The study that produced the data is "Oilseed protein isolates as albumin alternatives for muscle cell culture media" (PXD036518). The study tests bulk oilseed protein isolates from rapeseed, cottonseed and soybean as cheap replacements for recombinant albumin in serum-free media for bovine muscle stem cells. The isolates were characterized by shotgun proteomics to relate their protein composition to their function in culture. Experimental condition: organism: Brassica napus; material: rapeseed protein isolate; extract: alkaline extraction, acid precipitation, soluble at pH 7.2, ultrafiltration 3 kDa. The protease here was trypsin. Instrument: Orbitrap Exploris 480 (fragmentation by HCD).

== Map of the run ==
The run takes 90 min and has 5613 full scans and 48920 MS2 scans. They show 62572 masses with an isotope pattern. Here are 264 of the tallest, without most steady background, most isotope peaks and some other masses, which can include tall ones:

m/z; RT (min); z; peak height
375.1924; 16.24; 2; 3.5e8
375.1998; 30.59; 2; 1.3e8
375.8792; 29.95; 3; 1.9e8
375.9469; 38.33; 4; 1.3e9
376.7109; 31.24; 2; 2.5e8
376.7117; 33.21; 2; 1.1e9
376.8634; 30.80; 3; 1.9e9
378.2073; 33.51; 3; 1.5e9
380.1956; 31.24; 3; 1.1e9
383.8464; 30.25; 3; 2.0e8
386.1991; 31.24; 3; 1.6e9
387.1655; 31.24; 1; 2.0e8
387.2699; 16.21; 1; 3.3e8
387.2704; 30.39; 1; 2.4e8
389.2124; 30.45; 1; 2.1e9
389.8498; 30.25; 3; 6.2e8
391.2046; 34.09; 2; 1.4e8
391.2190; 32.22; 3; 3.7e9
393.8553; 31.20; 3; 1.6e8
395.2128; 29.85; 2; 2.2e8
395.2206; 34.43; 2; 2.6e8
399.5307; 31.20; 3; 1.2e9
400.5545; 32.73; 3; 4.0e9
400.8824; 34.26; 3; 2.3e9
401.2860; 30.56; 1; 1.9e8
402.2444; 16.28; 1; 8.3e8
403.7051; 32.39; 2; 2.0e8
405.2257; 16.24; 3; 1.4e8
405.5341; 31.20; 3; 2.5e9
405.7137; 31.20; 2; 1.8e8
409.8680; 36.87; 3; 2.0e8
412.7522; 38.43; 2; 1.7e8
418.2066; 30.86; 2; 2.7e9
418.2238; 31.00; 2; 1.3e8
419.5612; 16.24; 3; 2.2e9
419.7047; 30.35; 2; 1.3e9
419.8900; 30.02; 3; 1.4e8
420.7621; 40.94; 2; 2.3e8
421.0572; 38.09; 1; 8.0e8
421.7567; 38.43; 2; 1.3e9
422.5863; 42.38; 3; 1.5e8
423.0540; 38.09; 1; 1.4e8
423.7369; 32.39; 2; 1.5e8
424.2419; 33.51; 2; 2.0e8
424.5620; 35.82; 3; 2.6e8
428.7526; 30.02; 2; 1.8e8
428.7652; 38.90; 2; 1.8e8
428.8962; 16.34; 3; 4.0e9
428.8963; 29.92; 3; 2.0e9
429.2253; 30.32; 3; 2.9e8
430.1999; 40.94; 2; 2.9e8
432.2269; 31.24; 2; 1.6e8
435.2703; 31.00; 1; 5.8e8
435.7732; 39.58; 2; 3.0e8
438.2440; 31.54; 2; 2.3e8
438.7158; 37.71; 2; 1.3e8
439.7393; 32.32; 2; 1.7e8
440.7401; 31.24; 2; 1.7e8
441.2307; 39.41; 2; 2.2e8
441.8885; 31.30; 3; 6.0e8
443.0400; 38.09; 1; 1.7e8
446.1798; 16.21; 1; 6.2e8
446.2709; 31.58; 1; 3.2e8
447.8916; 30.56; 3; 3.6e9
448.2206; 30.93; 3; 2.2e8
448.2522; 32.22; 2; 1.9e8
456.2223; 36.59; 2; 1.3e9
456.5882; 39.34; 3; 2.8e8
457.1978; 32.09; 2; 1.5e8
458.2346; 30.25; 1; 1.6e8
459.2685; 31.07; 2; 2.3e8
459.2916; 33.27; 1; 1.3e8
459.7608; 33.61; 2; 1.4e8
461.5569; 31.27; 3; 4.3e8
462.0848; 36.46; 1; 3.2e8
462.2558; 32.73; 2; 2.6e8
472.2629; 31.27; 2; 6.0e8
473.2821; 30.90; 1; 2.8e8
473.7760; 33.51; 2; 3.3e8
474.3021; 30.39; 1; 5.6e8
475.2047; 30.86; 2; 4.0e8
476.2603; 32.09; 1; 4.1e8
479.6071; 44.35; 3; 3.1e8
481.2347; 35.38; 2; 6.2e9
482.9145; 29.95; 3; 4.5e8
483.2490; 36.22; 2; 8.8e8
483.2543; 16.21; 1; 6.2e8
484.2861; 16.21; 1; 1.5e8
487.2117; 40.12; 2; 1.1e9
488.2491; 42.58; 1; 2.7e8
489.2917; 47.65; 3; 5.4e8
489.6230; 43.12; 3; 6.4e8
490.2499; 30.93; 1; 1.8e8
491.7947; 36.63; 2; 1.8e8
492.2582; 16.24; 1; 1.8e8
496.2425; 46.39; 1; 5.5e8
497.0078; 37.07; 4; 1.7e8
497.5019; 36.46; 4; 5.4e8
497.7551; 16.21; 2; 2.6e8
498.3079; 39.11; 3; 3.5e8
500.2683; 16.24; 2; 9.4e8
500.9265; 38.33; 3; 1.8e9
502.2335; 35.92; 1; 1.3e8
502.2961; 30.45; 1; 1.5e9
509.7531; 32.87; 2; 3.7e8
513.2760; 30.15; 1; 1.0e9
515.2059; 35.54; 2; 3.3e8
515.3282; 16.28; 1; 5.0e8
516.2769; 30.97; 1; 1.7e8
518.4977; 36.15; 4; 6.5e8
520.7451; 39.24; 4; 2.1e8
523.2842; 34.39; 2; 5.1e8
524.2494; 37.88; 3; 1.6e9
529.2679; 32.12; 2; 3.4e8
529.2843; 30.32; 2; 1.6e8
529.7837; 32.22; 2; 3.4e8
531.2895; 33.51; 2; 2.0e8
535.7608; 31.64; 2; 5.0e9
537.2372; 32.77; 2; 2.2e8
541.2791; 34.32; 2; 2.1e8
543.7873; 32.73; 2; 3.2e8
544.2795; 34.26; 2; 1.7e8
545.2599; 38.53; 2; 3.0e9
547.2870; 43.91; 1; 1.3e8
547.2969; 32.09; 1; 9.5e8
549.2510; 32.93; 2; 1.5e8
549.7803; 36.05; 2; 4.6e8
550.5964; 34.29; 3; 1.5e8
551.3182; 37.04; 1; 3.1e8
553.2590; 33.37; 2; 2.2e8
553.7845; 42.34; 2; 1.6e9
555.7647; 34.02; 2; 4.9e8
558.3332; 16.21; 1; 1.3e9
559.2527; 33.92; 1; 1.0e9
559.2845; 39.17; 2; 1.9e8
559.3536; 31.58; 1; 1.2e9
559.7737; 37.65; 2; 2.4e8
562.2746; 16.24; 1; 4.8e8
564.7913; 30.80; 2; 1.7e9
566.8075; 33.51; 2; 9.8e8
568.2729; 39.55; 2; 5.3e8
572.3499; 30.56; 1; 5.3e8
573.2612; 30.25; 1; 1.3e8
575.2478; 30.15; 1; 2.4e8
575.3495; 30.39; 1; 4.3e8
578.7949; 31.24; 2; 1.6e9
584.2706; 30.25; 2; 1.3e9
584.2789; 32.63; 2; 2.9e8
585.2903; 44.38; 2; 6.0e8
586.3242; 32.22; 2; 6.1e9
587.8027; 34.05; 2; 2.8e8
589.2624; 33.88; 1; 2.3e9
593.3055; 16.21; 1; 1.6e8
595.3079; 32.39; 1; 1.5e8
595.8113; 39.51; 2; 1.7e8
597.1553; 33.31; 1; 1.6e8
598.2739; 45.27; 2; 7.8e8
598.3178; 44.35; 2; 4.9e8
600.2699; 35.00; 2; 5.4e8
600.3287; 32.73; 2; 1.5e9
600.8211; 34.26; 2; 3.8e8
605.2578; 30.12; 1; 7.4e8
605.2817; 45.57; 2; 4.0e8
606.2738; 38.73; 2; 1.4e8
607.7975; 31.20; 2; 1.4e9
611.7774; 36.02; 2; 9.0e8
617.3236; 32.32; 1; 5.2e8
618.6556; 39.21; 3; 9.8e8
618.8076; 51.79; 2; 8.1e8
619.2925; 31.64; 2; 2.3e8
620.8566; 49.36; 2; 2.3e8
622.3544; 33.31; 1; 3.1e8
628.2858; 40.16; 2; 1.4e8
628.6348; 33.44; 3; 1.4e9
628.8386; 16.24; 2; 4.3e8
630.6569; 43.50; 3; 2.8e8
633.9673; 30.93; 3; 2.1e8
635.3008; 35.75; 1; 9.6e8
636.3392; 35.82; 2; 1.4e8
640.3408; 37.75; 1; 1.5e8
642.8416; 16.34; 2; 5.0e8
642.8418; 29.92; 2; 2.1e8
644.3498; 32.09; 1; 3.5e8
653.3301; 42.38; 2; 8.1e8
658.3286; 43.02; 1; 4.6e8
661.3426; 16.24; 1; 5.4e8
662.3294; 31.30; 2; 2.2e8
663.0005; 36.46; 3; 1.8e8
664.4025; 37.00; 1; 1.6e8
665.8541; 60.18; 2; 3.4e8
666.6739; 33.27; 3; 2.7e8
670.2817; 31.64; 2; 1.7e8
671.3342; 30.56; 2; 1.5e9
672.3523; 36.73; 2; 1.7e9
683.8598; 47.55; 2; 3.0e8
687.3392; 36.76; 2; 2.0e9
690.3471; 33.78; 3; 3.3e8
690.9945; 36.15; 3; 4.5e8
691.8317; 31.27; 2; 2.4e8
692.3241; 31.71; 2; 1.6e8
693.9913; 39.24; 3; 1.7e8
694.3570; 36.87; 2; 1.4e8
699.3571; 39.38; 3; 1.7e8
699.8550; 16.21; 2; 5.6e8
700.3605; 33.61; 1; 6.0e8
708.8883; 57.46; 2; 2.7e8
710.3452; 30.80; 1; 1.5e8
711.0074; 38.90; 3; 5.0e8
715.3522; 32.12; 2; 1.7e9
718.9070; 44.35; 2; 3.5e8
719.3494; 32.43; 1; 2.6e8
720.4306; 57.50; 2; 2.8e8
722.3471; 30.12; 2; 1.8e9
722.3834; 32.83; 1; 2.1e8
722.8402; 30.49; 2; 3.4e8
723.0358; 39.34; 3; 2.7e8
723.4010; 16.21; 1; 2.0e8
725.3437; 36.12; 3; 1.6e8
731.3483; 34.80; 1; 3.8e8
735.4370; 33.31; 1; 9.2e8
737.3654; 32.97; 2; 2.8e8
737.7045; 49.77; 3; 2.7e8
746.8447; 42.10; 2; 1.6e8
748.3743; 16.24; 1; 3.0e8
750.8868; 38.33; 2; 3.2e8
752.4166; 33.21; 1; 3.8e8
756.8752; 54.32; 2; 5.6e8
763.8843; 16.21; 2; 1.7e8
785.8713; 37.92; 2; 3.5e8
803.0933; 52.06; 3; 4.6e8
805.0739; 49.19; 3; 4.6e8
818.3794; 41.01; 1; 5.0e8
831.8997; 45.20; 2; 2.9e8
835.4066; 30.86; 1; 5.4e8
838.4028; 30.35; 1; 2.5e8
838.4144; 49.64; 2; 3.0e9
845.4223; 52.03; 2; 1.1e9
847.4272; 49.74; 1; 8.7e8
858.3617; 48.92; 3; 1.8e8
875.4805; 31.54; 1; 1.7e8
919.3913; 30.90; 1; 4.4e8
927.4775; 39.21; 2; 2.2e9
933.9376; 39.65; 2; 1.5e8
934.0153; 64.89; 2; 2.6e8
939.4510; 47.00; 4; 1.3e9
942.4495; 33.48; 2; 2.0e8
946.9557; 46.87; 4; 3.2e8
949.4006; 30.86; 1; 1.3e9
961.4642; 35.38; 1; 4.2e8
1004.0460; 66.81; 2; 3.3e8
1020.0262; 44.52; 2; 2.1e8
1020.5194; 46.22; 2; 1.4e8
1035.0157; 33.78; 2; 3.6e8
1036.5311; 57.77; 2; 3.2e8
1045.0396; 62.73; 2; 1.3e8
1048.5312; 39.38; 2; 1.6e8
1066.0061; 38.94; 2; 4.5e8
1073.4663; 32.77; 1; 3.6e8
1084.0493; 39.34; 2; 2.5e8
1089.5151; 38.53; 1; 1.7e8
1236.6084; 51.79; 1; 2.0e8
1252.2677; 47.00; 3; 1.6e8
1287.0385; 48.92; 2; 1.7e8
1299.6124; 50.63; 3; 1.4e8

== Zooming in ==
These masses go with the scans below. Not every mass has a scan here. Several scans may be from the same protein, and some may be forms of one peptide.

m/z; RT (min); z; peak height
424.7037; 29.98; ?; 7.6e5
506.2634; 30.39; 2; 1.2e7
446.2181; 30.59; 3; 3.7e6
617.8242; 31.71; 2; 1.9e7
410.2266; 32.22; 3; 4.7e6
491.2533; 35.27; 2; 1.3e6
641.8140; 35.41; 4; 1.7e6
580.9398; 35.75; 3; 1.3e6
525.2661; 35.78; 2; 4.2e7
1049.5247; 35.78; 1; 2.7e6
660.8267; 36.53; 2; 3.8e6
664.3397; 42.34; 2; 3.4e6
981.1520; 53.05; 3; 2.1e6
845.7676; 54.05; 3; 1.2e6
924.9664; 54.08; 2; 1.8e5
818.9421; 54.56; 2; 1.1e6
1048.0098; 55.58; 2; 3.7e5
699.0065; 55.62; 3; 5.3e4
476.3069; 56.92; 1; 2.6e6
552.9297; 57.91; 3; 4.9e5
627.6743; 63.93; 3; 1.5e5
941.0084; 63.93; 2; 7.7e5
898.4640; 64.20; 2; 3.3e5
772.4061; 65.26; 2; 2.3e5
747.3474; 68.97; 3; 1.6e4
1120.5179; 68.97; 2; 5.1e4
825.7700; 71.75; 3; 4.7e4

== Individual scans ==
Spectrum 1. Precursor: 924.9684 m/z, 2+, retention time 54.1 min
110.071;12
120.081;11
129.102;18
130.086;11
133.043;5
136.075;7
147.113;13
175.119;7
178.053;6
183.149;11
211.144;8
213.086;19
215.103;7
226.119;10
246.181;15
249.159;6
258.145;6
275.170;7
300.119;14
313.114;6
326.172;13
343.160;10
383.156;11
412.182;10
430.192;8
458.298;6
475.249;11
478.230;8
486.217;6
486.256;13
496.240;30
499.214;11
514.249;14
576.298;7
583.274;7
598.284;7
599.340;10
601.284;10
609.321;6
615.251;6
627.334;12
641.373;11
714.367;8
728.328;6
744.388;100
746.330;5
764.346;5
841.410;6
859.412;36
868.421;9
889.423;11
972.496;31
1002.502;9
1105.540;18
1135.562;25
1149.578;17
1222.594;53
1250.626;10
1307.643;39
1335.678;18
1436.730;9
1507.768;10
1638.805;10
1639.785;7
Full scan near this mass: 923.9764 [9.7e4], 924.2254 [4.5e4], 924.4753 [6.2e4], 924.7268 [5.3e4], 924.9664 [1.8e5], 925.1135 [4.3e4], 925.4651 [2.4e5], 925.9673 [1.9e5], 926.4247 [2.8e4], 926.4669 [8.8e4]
Ion assignments:
mz,ion
129.102,y1-18
130.086,y1-17
136.075,imm(Y)
147.113,y1
183.149,a2
211.144,b2
213.086,int PD
215.103,int DV
246.181,y2
300.119,int PDS
326.172,b3
430.192,int TNDV
475.249,y4
486.256,a5
496.240,b5-18
499.214,int PATND
514.249,b5
576.298,y5
598.284,int PATNDV
599.340,a6
601.284,int PDSTLS
609.321,b6-18
627.334,b6
714.367,b7
744.388,y7
841.410,y8-18
859.412,y8
868.421,y16^2
972.496,y9
1105.540,b10
1135.562,y10
1222.594,y11
1335.678,y12
1436.730,y13
Best hit: LPDSTLSYLDPATNDVK
How sure: almost certain, 99%

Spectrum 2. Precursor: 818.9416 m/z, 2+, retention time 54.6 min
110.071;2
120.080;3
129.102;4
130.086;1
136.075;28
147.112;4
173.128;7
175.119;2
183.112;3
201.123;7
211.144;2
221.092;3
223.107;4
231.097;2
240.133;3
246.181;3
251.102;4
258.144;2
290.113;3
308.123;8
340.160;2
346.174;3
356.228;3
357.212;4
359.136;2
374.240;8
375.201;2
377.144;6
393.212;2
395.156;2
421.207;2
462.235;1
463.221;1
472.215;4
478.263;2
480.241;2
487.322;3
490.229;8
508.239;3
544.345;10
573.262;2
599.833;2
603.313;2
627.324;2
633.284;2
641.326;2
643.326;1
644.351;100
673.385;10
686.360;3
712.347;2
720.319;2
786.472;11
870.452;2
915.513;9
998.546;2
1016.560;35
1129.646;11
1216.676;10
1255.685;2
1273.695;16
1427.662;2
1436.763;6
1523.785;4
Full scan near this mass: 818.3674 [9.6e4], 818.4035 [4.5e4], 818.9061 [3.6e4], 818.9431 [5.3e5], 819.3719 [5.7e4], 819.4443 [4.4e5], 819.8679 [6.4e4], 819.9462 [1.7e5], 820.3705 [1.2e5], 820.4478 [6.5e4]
Ion assignments:
mz,ion
129.102,y1-18
130.086,y1-17
136.075,imm(Y)
147.112,y1
173.128,a2
183.112,b2-18
201.123,b2
221.092,int YG
223.107,int SY-28
231.097,int TE
240.133,int GSI-18
246.181,y2
251.102,int SY
258.144,int GSI
290.113,int SYG-18
308.123,int SYG
346.174,b3-18
356.228,y3-18
357.212,y3-17
374.240,y3
393.212,a4
395.156,int SYGS
421.207,b4
480.241,a5
487.322,y4
490.229,b5-18
508.239,b5
544.345,y5
599.833,y11-18^2
603.313,b6-18
673.385,y6
786.472,y7
915.513,y8
998.546,y9-18
1016.560,y9
1129.646,y10
1216.676,y11
1255.685,y12-18
1273.695,y12
1436.763,y13
1523.785,y14
Best hit: ISYGSITELEGIQVK
How sure: almost certain, 99%

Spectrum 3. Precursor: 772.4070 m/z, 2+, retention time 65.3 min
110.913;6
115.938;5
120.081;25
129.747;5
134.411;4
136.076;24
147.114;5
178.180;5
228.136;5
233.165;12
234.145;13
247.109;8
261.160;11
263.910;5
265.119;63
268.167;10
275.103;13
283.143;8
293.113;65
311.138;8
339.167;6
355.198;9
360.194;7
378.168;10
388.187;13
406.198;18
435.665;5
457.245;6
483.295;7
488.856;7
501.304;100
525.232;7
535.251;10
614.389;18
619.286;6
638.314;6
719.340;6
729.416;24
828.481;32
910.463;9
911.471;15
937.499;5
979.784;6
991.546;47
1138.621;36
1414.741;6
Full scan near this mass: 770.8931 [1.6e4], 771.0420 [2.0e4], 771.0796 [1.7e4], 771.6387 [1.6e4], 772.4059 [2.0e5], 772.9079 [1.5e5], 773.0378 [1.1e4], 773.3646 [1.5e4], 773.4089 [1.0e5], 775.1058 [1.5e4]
Ion assignments:
mz,ion
120.081,imm(F)
136.076,imm(Y)
147.114,y1
233.165,int IF-28
234.145,y2
261.160,int IF
265.119,a2
268.167,int IPG
275.103,b2-18
283.143,int FY-28
293.113,b2
311.138,int FY
355.198,int PGIS
378.168,int YVD
388.187,b3-18
406.198,b3
483.295,y5-18
501.304,y5
525.232,int FYVD
535.251,b4-18
614.389,y6
729.416,y7
828.481,y8
991.546,y9
1138.621,y10
Best hit: EYIFYVDIPGISK
How sure: almost certain, 99%

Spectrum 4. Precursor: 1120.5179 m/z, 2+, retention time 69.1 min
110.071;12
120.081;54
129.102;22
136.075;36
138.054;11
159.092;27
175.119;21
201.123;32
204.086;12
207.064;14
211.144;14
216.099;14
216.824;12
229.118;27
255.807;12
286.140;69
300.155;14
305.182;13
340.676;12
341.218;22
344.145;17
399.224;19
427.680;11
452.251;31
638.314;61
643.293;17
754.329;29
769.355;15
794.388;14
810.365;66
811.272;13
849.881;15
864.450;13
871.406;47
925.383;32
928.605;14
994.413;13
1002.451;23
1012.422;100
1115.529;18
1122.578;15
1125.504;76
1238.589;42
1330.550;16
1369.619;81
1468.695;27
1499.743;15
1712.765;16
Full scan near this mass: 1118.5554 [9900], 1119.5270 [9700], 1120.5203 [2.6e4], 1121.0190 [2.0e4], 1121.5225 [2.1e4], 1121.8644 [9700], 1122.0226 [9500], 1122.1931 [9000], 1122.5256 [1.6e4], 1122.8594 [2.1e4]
Ion assignments:
mz,ion
120.081,imm(F)
129.102,y1-18
201.123,a2
229.118,b2
286.140,b3
300.155,int GIE
305.182,y3
344.145,int DEV
399.224,b4
452.251,y4
638.314,y6
643.293,b6
754.329,b7-18
810.365,y8
871.406,b8
925.383,y9
994.413,y10-18
1002.451,b9
1012.422,y10
1115.529,b10
1125.504,y11
1238.589,y12
1369.619,y13
1468.695,y14
1712.765,y16
Best hit: DLGIEDEVMLLSDGN[+0.9840]GEFTGK
How sure: almost certain, 98%

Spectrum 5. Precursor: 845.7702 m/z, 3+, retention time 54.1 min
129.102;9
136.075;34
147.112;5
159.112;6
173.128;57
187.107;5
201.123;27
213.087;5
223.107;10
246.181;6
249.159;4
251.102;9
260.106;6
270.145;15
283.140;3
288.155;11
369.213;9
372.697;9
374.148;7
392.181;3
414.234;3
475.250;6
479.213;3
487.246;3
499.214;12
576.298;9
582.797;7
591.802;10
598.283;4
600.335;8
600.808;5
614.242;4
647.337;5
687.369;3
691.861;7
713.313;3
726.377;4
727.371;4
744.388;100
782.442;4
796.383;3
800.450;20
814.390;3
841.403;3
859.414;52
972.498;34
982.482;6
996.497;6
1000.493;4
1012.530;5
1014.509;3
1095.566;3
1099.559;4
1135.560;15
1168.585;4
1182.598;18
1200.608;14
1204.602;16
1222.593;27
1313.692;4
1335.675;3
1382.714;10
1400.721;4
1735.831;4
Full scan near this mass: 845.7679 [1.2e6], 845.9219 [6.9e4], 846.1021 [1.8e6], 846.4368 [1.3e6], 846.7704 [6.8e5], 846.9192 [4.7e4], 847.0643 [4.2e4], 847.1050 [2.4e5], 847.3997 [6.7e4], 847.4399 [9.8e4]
Relative to scan 1, this peptide measures about 686.37 Da heavier. The peaks in common include that scan's y4, y5, y7, y8, y9, y10, y11 and y12. Moved by the same mass: scan 1's b3 to 1012.530 (b10 here), b5 to 1200.608 (b12 here), b6 to 1313.692 (b13 here), b7 to 1400.721 (b14 here).
Ion assignments:
mz,ion
129.102,y1-18
136.075,imm(Y)
147.112,y1
159.112,int SV-28
173.128,a2
187.107,int SV
201.123,b2
213.087,int PD
223.107,int SY-28
246.181,y2
251.102,int SY
270.145,b3-18
288.155,b3
369.213,b4-18
372.697,y7^2
392.181,int YLD
414.234,int GDKL
475.250,y4
479.213,int SYLD
499.214,int PATND
576.298,y5
591.802,b12-18^2
598.283,int PATNDV
600.808,b12^2
647.337,y6
687.369,b7
691.861,b14-18^2
726.377,y7-18
744.388,y7
782.442,b8-18
800.450,b8
841.403,y8-18
859.414,y8
972.498,y9
1012.530,b10
1099.559,b11
1135.560,y10
1182.598,b12-18
1200.608,b12
1222.593,y11
1313.692,b13
1335.675,y12
1382.714,b14-18
1400.721,b14
1735.831,y16
Best hit: SISVGDKLPDSTLSYLDPATNDVK
How sure: almost certain, 99%

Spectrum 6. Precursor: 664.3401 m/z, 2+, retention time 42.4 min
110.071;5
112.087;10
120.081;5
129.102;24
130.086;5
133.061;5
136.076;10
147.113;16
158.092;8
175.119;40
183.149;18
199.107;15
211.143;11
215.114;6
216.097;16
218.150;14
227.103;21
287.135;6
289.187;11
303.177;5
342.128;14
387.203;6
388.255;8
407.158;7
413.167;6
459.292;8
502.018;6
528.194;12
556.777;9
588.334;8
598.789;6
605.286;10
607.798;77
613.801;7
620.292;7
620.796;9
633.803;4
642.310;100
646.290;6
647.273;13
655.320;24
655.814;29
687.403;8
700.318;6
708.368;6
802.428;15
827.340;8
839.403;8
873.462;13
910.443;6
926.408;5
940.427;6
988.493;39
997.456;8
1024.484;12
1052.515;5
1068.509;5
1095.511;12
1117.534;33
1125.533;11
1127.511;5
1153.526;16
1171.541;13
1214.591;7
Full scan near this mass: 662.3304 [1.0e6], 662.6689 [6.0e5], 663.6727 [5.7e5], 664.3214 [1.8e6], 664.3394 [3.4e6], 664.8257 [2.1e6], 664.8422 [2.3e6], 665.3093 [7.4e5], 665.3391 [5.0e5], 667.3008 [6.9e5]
Ion assignments:
mz,ion
129.102,y1-18
130.086,y1-17
147.113,y1
183.149,a2
211.143,b2
218.150,y2
289.187,y3
342.128,int PED
388.255,y4
413.167,int PEDA
459.292,y5
528.194,int PEDAD
588.334,y6
598.789,y12-18^2
607.798,y12^2
687.403,y7
802.428,y8
873.462,y9
940.427,b9
988.493,y10
1117.534,y11
1214.591,y12
Best hit: LPEDADVEAVAAK
How sure: almost certain, 99%

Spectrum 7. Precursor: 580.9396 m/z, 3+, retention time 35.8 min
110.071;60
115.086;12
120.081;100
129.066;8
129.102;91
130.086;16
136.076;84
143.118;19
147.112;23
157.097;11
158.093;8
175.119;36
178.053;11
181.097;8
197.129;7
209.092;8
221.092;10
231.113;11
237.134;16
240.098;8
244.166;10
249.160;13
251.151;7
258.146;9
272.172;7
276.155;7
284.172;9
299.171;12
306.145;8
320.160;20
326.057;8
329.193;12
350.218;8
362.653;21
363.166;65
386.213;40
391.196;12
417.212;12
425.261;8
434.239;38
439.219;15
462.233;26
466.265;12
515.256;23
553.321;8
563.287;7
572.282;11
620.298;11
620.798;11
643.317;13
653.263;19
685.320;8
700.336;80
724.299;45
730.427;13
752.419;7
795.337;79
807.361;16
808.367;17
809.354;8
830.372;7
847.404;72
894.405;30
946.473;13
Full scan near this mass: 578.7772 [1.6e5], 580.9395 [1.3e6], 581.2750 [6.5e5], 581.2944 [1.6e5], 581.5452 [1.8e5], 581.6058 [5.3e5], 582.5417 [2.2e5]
Ion assignments:
mz,ion
110.071,imm(H)
120.081,imm(F)
158.093,y1-17
175.119,y1
329.193,y3
362.653,b9^2
386.213,y4
515.256,y5
643.317,y6
653.263,b8
700.336,y7
724.299,b9
795.337,b10
830.372,y8-17
847.404,y8
894.405,b11
946.473,y9
Best hit: GSHGGGEAAAVFGQEGPGR
How sure: almost certain, 99%

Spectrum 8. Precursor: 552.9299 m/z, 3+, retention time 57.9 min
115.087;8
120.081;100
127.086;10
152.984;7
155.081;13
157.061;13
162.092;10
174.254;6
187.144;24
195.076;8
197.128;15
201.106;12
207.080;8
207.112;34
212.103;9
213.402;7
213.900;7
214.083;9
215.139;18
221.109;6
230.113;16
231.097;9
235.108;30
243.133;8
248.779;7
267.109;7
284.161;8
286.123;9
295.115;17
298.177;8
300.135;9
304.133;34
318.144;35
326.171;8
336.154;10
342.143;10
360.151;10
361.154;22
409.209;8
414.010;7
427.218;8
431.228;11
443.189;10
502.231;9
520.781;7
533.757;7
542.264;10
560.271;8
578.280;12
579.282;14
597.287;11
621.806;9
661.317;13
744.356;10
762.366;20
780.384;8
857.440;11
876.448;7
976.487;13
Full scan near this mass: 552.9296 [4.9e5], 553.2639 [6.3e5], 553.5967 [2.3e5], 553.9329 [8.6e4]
Ion assignments: no ion series assigned
Best hit: no reliable match

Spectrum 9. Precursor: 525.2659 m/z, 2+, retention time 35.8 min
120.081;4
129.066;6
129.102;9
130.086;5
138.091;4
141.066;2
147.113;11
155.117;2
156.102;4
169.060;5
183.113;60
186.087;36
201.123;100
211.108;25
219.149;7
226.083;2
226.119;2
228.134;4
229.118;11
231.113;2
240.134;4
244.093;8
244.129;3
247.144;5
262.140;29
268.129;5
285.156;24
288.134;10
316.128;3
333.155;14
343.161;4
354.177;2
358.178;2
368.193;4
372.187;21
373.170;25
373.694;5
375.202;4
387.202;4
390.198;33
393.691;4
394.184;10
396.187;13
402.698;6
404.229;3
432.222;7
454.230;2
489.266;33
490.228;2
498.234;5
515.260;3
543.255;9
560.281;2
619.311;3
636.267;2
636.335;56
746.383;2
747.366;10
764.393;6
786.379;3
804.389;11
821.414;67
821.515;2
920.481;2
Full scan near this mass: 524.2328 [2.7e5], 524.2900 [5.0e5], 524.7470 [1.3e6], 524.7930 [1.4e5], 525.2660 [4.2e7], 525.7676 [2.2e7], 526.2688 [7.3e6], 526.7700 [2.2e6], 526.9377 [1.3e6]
Ion assignments:
mz,ion
120.081,imm(F)
129.102,y1-18
130.086,y1-17
147.113,y1
186.087,int GQ
201.123,a2
211.108,b2-18
219.149,int FV-28
228.134,int VQ
229.118,b2
244.093,int QD
244.129,y2-18
247.144,int FV
262.140,y2
268.129,b3-18
285.156,int VGQ
333.155,int GQF
343.161,int VQD
372.187,y3-18
373.170,y3-17
373.694,y6-18^2
375.202,int QFV
390.198,y3
396.187,b4-18
402.698,y7-17^2
432.222,int VGQF
489.266,y4
490.228,int FVQD
543.255,b5-18
619.311,y5-17
636.335,y5
746.383,y6-18
747.366,y6-17
764.393,y6
804.389,y7-17
821.414,y7
920.481,y8
Best hit: EVGQFVQDK
How sure: almost certain, 99%

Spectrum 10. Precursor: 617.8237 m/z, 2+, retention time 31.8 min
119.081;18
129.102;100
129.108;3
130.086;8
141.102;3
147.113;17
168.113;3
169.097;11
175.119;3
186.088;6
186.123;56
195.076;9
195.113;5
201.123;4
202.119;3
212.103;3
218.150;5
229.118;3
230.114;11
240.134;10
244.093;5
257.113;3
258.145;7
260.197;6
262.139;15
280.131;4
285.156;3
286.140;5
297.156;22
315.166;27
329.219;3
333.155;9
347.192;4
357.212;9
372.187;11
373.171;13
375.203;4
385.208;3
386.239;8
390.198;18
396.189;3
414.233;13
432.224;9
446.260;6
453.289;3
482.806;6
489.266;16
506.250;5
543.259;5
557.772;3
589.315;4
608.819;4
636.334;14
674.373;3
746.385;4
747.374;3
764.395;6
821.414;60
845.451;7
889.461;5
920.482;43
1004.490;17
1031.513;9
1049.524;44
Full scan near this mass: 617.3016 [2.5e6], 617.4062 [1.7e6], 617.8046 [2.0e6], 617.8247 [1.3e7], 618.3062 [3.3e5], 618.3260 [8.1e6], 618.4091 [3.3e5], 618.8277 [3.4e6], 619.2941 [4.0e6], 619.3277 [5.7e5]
Compared with scan 9, the neutral mass is about 185.12 Da heavier. The peaks in common include scan 9's y1, y2, y3, y4, y5, y6, y7 and y8. Shifted by that mass: scan 9's b2 to 414.233 (b4 here).
Ion assignments:
mz,ion
129.102,y1-18
130.086,y1-17
147.113,y1
168.113,b2-18
169.097,b2-17
186.088,int GQ
186.123,b2
201.123,int EV-28
229.118,int EV
240.134,int KE-18
244.093,int QD
258.145,int KE
262.139,y2
285.156,int VGQ
286.140,int EVG
297.156,b3-18
315.166,b3
333.155,int GQF
357.212,int KEV
372.187,y3-18
373.171,y3-17
375.203,int QFV
386.239,a4
390.198,y3
414.233,b4
432.224,int VGQF
489.266,y4
589.315,y10^2
608.819,precursor-18^2
636.334,y5
746.385,b7
764.395,y6
821.414,y7
845.451,b8
920.482,y8
1031.513,y9-18
1049.524,y9
Best hit: GKEVGQFVQDK
How sure: almost certain, 99%

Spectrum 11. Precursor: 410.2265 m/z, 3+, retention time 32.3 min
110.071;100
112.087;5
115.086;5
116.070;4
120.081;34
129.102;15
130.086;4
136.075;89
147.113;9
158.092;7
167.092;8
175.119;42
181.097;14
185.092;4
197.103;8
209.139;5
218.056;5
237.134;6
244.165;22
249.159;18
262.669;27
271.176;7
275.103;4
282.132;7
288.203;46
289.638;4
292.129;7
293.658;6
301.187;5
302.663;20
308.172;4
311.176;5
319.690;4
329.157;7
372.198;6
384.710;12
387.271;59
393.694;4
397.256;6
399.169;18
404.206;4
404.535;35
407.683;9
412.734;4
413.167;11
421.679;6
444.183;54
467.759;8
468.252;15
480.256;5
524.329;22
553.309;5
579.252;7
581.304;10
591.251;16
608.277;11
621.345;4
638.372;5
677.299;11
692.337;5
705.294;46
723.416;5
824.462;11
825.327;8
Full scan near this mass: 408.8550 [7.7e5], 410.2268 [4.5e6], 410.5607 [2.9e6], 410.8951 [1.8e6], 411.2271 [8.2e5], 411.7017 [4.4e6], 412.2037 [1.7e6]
Ion assignments: no ion series assigned
Best hit: no peptide assigned

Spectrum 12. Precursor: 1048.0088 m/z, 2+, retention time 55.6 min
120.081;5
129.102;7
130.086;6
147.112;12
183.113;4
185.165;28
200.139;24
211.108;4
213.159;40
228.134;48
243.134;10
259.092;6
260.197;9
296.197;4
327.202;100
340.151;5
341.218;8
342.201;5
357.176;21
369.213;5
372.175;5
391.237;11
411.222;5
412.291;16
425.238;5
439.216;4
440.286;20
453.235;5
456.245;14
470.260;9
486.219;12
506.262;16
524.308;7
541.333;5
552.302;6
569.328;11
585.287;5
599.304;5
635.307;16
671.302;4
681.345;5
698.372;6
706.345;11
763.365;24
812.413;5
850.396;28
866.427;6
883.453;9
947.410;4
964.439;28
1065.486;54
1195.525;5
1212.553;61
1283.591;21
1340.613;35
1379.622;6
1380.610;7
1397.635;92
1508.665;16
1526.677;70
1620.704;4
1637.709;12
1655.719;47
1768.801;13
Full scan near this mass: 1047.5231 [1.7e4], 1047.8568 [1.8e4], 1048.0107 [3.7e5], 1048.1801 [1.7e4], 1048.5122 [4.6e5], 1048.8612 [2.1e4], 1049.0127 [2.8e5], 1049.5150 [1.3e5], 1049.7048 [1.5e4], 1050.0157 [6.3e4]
Ion assignments:
mz,ion
120.081,imm(F)
129.102,y1-18
130.086,y1-17
147.112,y1
185.165,a2
200.139,int LN-28
213.159,b2
228.134,int LN
243.134,int LE
259.092,int EE
260.197,y2
327.202,b3
341.218,int LNL
357.176,int NLE
372.175,int LEE
391.237,y3
412.291,a4
440.286,b4
470.260,int LNLE
486.219,int NLEE
506.262,y4
541.333,a5
552.302,b5-17
569.328,b5
635.307,y5
681.345,b6-17
698.372,b6
706.345,y6
763.365,y7
812.413,b8
850.396,y8
866.427,b9-17
883.453,b9
947.410,y9-17
964.439,y9
1065.486,y10
1195.525,y11-17
1212.553,y11
1283.591,y12
1340.613,y13
1379.622,y14-18
1380.610,y14-17
1397.635,y14
1508.665,y15-18
1526.677,y15
1637.709,y16-18
1655.719,y16
1768.801,y17
Best hit: VLNLEEGGAFTNSGAEDMLK
How sure: almost certain, 99%

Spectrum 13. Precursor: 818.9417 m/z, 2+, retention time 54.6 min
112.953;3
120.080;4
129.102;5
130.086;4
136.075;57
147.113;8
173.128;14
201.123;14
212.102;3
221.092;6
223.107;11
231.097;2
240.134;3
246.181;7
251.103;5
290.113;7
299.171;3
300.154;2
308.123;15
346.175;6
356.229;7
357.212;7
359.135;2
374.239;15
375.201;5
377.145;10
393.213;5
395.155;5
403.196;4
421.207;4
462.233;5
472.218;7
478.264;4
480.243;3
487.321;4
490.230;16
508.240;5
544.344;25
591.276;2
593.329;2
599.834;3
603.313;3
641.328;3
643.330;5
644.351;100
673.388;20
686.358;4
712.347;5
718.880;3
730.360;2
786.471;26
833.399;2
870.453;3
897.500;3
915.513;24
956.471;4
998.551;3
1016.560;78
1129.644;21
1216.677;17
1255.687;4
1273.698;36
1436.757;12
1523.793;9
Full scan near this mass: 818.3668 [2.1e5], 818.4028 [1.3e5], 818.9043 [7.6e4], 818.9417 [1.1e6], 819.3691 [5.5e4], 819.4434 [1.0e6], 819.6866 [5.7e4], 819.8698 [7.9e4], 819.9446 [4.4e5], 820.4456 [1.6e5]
Same precursor as scan 2 and at about the same time. The peaks in common include scan 2's y7, y8, y9, y10, y11, y12, y13 and y14.
Ion assignments:
mz,ion
129.102,y1-18
130.086,y1-17
136.075,imm(Y)
147.113,y1
173.128,a2
201.123,b2
221.092,int YG
223.107,int SY-28
231.097,int TE
246.181,y2
251.103,int SY
290.113,int SYG-18
299.171,int GIQ
300.154,int LEG
308.123,int SYG
346.175,b3-18
356.229,y3-18
357.212,y3-17
374.239,y3
393.213,a4
395.155,int SYGS
403.196,b4-18
421.207,b4
480.243,a5
487.321,y4
490.230,b5-18
508.240,b5
544.344,y5
599.834,y11-18^2
603.313,b6-18
673.388,y6
718.880,y13^2
786.471,y7
833.399,b8-18
897.500,y8-18
915.513,y8
998.551,y9-18
1016.560,y9
1129.644,y10
1216.677,y11
1255.687,y12-18
1273.698,y12
1436.757,y13
1523.793,y14
Best hit: ISYGSITELEGIQVK
How sure: almost certain, 99%

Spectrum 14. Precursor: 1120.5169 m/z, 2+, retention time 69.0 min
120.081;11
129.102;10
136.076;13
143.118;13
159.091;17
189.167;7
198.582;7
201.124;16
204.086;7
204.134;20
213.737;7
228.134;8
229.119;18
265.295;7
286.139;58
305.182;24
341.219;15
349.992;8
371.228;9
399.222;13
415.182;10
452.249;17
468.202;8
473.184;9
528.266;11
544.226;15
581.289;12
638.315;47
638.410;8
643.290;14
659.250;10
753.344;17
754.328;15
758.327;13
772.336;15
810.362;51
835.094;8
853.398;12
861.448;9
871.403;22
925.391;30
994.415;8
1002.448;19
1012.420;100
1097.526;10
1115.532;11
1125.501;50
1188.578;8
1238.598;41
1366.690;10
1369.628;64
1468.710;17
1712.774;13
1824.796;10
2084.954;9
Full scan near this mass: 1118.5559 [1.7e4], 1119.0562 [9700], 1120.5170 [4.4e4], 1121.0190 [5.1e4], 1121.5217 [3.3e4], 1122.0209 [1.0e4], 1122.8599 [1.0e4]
The same precursor as scan 4 and at about the same time. Shared peaks include that scan's y8, y9, y10, y11, y12, y13, y14 and y16.
Ion assignments:
mz,ion
120.081,imm(F)
129.102,y1-18
201.124,a2
204.134,y2
229.119,b2
286.139,b3
305.182,y3
371.228,a4
399.222,b4
415.182,int GIED
452.249,y4
473.184,int EDEV
528.266,b5
581.289,y5
638.315,y6
643.290,b6
753.344,y7
754.328,b7-18
772.336,b7
810.362,y8
853.398,b8-18
871.403,b8
925.391,y9
994.415,y10-18
1002.448,b9
1012.420,y10
1097.526,b10-18
1115.532,b10
1125.501,y11
1238.598,y12
1369.628,y13
1468.710,y14
1712.774,y16
1824.796,y17-17
Best hit: DLGIEDEVMLLSDGN[+0.9840]GEFTGK
How sure: almost certain, 99%

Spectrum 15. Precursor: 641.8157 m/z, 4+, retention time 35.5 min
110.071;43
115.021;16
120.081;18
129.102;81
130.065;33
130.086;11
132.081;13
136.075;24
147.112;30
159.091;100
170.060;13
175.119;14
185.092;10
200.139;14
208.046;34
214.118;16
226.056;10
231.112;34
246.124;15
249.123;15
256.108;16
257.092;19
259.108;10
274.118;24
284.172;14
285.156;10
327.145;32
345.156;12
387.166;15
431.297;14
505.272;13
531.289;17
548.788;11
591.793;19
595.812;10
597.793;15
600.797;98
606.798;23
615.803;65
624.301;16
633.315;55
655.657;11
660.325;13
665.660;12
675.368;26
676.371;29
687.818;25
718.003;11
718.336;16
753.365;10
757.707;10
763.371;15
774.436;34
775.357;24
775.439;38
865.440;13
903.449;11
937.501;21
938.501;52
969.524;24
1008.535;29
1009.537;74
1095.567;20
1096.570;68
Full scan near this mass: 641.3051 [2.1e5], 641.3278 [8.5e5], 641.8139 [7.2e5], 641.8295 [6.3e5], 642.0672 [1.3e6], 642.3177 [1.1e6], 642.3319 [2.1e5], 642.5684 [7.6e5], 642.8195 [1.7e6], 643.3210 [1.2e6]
Ion assignments:
mz,ion
110.071,imm(H)
175.119,y1
214.118,b3
285.156,b4
531.289,y4
595.812,b12^2
660.325,y5
687.818,y11^2
718.003,y18^3
718.336,y18^3+i
775.357,y6
903.449,y7
Best hit: GGVAKPLSVDHEPNMEKDEIENR
How sure: highly likely, 90%
Probably mixed in: WSAYVEDGKVK, charge 2, m/z 641.33; its peaks: y1 147.112, b2 274.118, b3 345.156, y4 431.297, y6 675.368, y7 774.436, y8 937.501, y9 1008.535, y10 1095.567

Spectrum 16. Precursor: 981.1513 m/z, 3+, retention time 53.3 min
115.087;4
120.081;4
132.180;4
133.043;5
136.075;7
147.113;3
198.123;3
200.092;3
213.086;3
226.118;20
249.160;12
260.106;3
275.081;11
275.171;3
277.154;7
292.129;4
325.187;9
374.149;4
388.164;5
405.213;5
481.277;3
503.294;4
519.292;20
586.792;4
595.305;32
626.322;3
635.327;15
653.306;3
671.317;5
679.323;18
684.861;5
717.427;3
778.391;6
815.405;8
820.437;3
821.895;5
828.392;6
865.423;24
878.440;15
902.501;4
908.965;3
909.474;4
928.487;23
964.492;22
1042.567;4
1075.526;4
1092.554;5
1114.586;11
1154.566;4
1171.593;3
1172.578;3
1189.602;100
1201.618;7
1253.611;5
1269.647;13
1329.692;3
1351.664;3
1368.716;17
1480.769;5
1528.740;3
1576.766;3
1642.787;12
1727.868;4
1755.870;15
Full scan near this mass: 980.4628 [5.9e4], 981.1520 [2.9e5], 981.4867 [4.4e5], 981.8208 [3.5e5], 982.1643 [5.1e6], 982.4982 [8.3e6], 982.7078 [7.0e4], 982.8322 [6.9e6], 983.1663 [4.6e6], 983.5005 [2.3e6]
Ion assignments: no ion series assigned
Best hit: unassigned

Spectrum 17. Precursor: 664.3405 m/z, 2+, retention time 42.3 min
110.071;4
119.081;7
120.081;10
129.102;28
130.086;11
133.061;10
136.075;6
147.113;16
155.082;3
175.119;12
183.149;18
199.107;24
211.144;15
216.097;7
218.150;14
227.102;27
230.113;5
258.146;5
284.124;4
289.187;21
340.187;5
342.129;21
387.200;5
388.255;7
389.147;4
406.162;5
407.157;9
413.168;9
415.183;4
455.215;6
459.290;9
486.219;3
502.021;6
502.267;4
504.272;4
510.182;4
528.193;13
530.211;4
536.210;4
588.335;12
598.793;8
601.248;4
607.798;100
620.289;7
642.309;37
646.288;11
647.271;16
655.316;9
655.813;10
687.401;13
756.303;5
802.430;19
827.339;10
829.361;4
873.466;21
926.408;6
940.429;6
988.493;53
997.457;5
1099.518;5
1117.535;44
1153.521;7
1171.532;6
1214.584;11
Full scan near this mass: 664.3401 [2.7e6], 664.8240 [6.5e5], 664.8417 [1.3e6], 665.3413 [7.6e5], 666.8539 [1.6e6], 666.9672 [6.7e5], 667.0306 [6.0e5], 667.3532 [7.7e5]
The same precursor as scan 6 and at about the same time. Recurring here: that scan's y6, y7, y8, y9, y10, y11, y12 and y12^2.
Ion assignments:
mz,ion
129.102,y1-18
130.086,y1-17
147.113,y1
183.149,a2
199.107,int PE-28
211.144,b2
218.150,y2
227.102,int PE
289.187,y3
340.187,b3
342.129,int PED
388.255,y4
413.168,int PEDA
415.183,int ADVE
455.215,b4
459.290,y5
528.193,int PEDAD
588.335,y6
598.793,y12-18^2
607.798,y12^2
687.401,y7
802.430,y8
873.466,y9
940.429,b9
988.493,y10
1099.518,y11-18
1117.535,y11
1214.584,y12
Best hit: LPEDADVEAVAAK
How sure: almost certain, 99%

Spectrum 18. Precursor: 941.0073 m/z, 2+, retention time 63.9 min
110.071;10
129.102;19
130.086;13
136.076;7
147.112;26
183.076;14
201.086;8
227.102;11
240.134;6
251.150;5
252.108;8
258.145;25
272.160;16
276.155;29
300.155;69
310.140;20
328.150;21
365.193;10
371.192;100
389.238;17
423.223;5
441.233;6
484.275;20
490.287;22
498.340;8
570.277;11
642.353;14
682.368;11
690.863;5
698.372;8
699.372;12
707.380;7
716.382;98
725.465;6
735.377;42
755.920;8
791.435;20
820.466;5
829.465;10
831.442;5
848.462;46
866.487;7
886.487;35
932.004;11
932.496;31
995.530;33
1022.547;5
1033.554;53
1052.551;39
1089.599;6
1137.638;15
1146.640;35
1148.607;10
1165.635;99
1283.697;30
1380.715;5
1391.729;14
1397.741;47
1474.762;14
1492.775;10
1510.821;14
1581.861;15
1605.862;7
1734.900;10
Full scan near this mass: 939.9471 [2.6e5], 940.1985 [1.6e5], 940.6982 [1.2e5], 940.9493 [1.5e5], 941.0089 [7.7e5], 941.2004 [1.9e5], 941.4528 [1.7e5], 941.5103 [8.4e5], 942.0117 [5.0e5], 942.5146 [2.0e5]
Ion assignments:
mz,ion
110.071,imm(H)
129.102,y1-18
130.086,y1-17
147.112,y1
183.076,b2-18
201.086,b2
227.102,int PE
251.150,int HL
252.108,int NH
258.145,y2-18
272.160,a3
276.155,y2
300.155,b3
310.140,int PET-18
328.150,int PET
365.193,int INH
371.192,b4
389.238,y3
441.233,int LPET
484.275,b5
490.287,y4
570.277,int PETIE
642.353,y11^2
690.863,y12-17^2
698.372,y6-18
699.372,y12^2
707.380,a7
716.382,y6
735.377,b7
755.920,y13^2
791.435,y14^2
820.466,a8
829.465,y7
831.442,b8-17
848.462,b8
886.487,y8
932.004,precursor-18^2
932.496,precursor-17^2
995.530,b9
1033.554,y9
1052.551,b10
1137.638,a11
1146.640,y10
1148.607,b11-17
1165.635,b11
1283.697,y11
1380.715,y12-17
1391.729,b13
1397.741,y12
1474.762,b14-18
1492.775,b14
1510.821,y13
1581.861,y14
1605.862,b15
1734.900,b16
Best hit: [+42.0106]-SAVAINHLFGLPETIEK
How sure: almost certain, 99%

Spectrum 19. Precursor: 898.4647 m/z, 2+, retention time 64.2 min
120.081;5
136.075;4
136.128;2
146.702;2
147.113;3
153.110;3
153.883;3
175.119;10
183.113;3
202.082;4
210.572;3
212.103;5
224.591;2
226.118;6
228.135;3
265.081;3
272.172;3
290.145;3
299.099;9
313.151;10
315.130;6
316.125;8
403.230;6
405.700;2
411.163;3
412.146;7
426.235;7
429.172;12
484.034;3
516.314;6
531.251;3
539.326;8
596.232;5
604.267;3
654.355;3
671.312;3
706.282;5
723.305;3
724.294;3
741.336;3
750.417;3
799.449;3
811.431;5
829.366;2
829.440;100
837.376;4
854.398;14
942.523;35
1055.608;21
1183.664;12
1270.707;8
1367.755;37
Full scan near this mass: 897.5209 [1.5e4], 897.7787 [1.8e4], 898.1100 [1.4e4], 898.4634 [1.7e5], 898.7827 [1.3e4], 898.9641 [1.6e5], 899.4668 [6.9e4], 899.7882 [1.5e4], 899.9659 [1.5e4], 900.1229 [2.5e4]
Ion assignments:
mz,ion
175.119,y1
202.082,int SN
212.103,int NP
290.145,y2
313.151,int PSQ
315.130,b3
316.125,int SNN
403.230,y3
411.163,b4-18
412.146,b4-17
426.235,int PSQL
429.172,b4
516.314,y4
596.232,b6-17
723.305,b7-18
724.294,b7-17
811.431,y7-18
829.440,y7
837.376,b8-17
854.398,b8
942.523,y8
1055.608,y9
1183.664,y10
1270.707,y11
1367.755,y12
Best hit: [+42.0106]-ASNNPSQLLPSELIDR
How sure: almost certain, 99%

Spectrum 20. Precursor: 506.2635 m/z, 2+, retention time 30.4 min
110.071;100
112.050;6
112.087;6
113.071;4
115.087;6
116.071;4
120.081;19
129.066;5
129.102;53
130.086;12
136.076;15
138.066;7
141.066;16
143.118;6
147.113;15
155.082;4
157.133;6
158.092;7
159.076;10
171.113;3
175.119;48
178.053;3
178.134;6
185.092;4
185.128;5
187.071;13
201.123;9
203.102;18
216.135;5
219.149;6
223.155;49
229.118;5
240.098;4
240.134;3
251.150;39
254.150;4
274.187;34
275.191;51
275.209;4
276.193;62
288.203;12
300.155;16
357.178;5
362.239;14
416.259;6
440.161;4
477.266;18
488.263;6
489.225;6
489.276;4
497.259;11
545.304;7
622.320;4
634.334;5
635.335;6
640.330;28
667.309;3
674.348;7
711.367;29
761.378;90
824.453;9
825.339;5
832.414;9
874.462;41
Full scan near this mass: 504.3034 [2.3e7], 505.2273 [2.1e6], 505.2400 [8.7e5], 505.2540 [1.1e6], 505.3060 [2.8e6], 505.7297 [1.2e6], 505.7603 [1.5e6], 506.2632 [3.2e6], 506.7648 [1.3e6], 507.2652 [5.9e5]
Ion assignments:
mz,ion
110.071,imm(H)
112.087,imm(R-17)
158.092,y1-17
175.119,y1
223.155,a2
251.150,b2
416.259,y4
497.259,precursor-18^2
545.304,y5
667.309,b6
674.348,y6
761.378,y7
874.462,y8
Best hit: HLSEEAVAR
How sure: almost certain, 99%
Probably mixed in: ADLAYDSKK, charge 2, m/z 505.76; its peaks: y1 147.113, b2 187.071, y2 275.209, b3 300.155, y3 362.239, y4 477.266, y5 640.330, y6 711.367, y7 824.453

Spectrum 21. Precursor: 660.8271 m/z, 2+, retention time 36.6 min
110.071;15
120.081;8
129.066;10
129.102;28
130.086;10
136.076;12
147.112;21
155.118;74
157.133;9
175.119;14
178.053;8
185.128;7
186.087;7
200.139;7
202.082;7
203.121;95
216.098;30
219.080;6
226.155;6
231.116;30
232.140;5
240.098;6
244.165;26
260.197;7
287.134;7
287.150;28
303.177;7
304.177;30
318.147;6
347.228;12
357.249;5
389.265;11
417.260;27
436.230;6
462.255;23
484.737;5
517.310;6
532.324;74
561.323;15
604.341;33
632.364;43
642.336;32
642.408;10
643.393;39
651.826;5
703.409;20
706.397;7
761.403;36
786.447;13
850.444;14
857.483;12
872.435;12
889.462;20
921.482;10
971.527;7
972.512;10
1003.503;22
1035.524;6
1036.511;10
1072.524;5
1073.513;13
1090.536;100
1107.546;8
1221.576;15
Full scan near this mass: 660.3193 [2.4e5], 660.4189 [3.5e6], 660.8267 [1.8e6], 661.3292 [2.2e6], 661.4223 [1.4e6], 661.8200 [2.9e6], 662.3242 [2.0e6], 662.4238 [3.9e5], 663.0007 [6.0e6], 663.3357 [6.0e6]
Ion assignments:
mz,ion
129.102,y1-18
130.086,y1-17
147.112,y1
202.082,int SN
203.121,a2
219.080,int MS
231.116,b2
260.197,y2
318.147,b3
347.228,y3
436.230,y8-18^2
462.255,y4
561.323,y5
632.364,y6
651.826,precursor-18^2
761.403,y7
872.435,y8-17
889.462,y8
1003.503,y9
1072.524,y10-18
1073.513,y10-17
1090.536,y10
1221.576,y11
Best hit: VMSNQEAVDSIK
How sure: almost certain, 99%
Probably mixed in: TNANAM[+15.9949]VSTLAGR, charge 2, m/z 661.33; its peaks: y1 175.119, b2 216.098, y2 232.140, b3 287.134, y3 303.177, y5 517.310, y6 604.341, y7 703.409, y8 850.444, y9 921.482, y10 1035.524

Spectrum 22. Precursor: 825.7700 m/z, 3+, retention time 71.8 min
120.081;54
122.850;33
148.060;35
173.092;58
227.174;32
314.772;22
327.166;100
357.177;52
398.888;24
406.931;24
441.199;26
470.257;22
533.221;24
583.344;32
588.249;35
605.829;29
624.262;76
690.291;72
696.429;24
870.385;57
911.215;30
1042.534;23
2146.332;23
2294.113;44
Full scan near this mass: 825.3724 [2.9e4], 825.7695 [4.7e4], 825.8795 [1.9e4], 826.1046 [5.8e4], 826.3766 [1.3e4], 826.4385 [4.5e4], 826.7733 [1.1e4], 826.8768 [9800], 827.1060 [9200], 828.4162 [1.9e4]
Ion assignments:
mz,ion
148.060,y1
357.177,b3
441.199,int PEDV
470.257,b4
583.344,b5
588.249,y5
696.429,b6
870.385,y9
Best hit: LDQILLN[+0.9840]GNNIAILVPGGAPEDVE
How sure: more likely than not, 65%
Competing matches: LDQILLNGN[+0.9840]NIAILVPGGAPEDVE (less likely, 15%); LDQILLNGNN[+0.9840]IAILVPGGAPEDVE (less likely, 10%)

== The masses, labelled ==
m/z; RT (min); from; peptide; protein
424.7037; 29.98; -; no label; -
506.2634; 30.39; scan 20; HLSEEAVAR; PPM-type phosphatase domain-containing protein (A0ABQ8DFG9)
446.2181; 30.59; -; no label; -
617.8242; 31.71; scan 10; GKEVGQFVQDK; Oleosin S4-4 (C3S7F5)
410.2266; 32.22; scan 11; no label; -
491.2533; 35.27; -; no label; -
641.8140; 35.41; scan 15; GGVAKPLSVDHEPNMEKDEIENR; PPM-type phosphatase domain-containing protein (A0ABQ8DFG9)
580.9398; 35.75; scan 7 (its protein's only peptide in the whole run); GSHGGGEAAAVFGQEGPGR; hypothetical protein (A0A078I152) (rests on one peptide)
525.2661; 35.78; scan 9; EVGQFVQDK; Oleosin S4-4 (C3S7F5)
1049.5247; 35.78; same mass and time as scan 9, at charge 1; EVGQFVQDK; Oleosin S4-4 (C3S7F5)
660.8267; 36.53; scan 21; VMSNQEAVDSIK; PPM-type phosphatase domain-containing protein (A0ABQ8DFG9)
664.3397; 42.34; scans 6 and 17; LPEDADVEAVAAK; hypothetical protein (A0A816IN42)
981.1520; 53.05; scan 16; no label; -
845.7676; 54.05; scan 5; SISVGDKLPDSTLSYLDPATNDVK; Glutaredoxin-dependent peroxiredoxin (A0A816UPH4)
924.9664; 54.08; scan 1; LPDSTLSYLDPATNDVK; Glutaredoxin-dependent peroxiredoxin (A0A816UPH4)
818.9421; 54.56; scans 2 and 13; ISYGSITELEGIQVK; BnaA02g04520D protein (A0A078I4I0)
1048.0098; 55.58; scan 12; VLNLEEGGAFTNSGAEDMLK; Glutaredoxin-dependent peroxiredoxin (A0A816UPH4)
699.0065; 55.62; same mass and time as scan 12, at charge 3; VLNLEEGGAFTNSGAEDMLK; Glutaredoxin-dependent peroxiredoxin (A0A816UPH4)
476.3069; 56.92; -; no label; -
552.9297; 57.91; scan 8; no label; -
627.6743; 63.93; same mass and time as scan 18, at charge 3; [+42.0106]-SAVAINHLFGLPETIEK; hypothetical protein (A0A816IN42)
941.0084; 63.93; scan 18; [+42.0106]-SAVAINHLFGLPETIEK; hypothetical protein (A0A816IN42)
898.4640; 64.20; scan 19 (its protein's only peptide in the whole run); [+42.0106]-ASNNPSQLLPSELIDR; LSM5 (rests on one peptide)
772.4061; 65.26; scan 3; EYIFYVDIPGISK; hypothetical protein (A0A816IN42)
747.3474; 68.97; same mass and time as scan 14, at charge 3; DLGIEDEVMLLSDGN[+0.9840]GEFTGK; Glutaredoxin-dependent peroxiredoxin (A0A816UPH4)
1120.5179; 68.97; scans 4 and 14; DLGIEDEVMLLSDGN[+0.9840]GEFTGK; Glutaredoxin-dependent peroxiredoxin (A0A816UPH4)
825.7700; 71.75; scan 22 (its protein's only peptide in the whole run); LDQILLN[+0.9840]GNNIAILVPGGAPEDVE (uncertain); LSM5 (rests on one peptide)

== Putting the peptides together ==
- Scans 1, 4, 5, 12 and 14: 4 peptides of Glutaredoxin-dependent peroxiredoxin (DARMORV10_C08P28270.1, A0A816UPH4). These scans cover residues 68-91, 157-177 and 209-228 of its 230 residues.
- Scans 3, 6, 17 and 18: 3 peptides of hypothetical protein (DARMORV10_C03P91930.1, A0A816IN42). These scans cover residues 25-41, 73-85 and 137-149 of its 177 residues.
- Scans 9 and 10: 2 peptides of Oleosin S4-4 (S4, C3S7F5). These scans cover residues 177-187 of its 220 residues.
- Scans 15, 20 and 21: 3 peptides of PPM-type phosphatase domain-containing protein (HID58_019461, A0ABQ8DFG9). These scans cover residues 559-581, 642-653 and 664-672 of its 686 residues.
- Scans 19 and 22: 2 peptides of U6 snRNA-associated Sm-like protein LSm5 (LSM5, A0ABQ8EE60). These scans cover residues 2-17 and 66-89 of its 89 residues.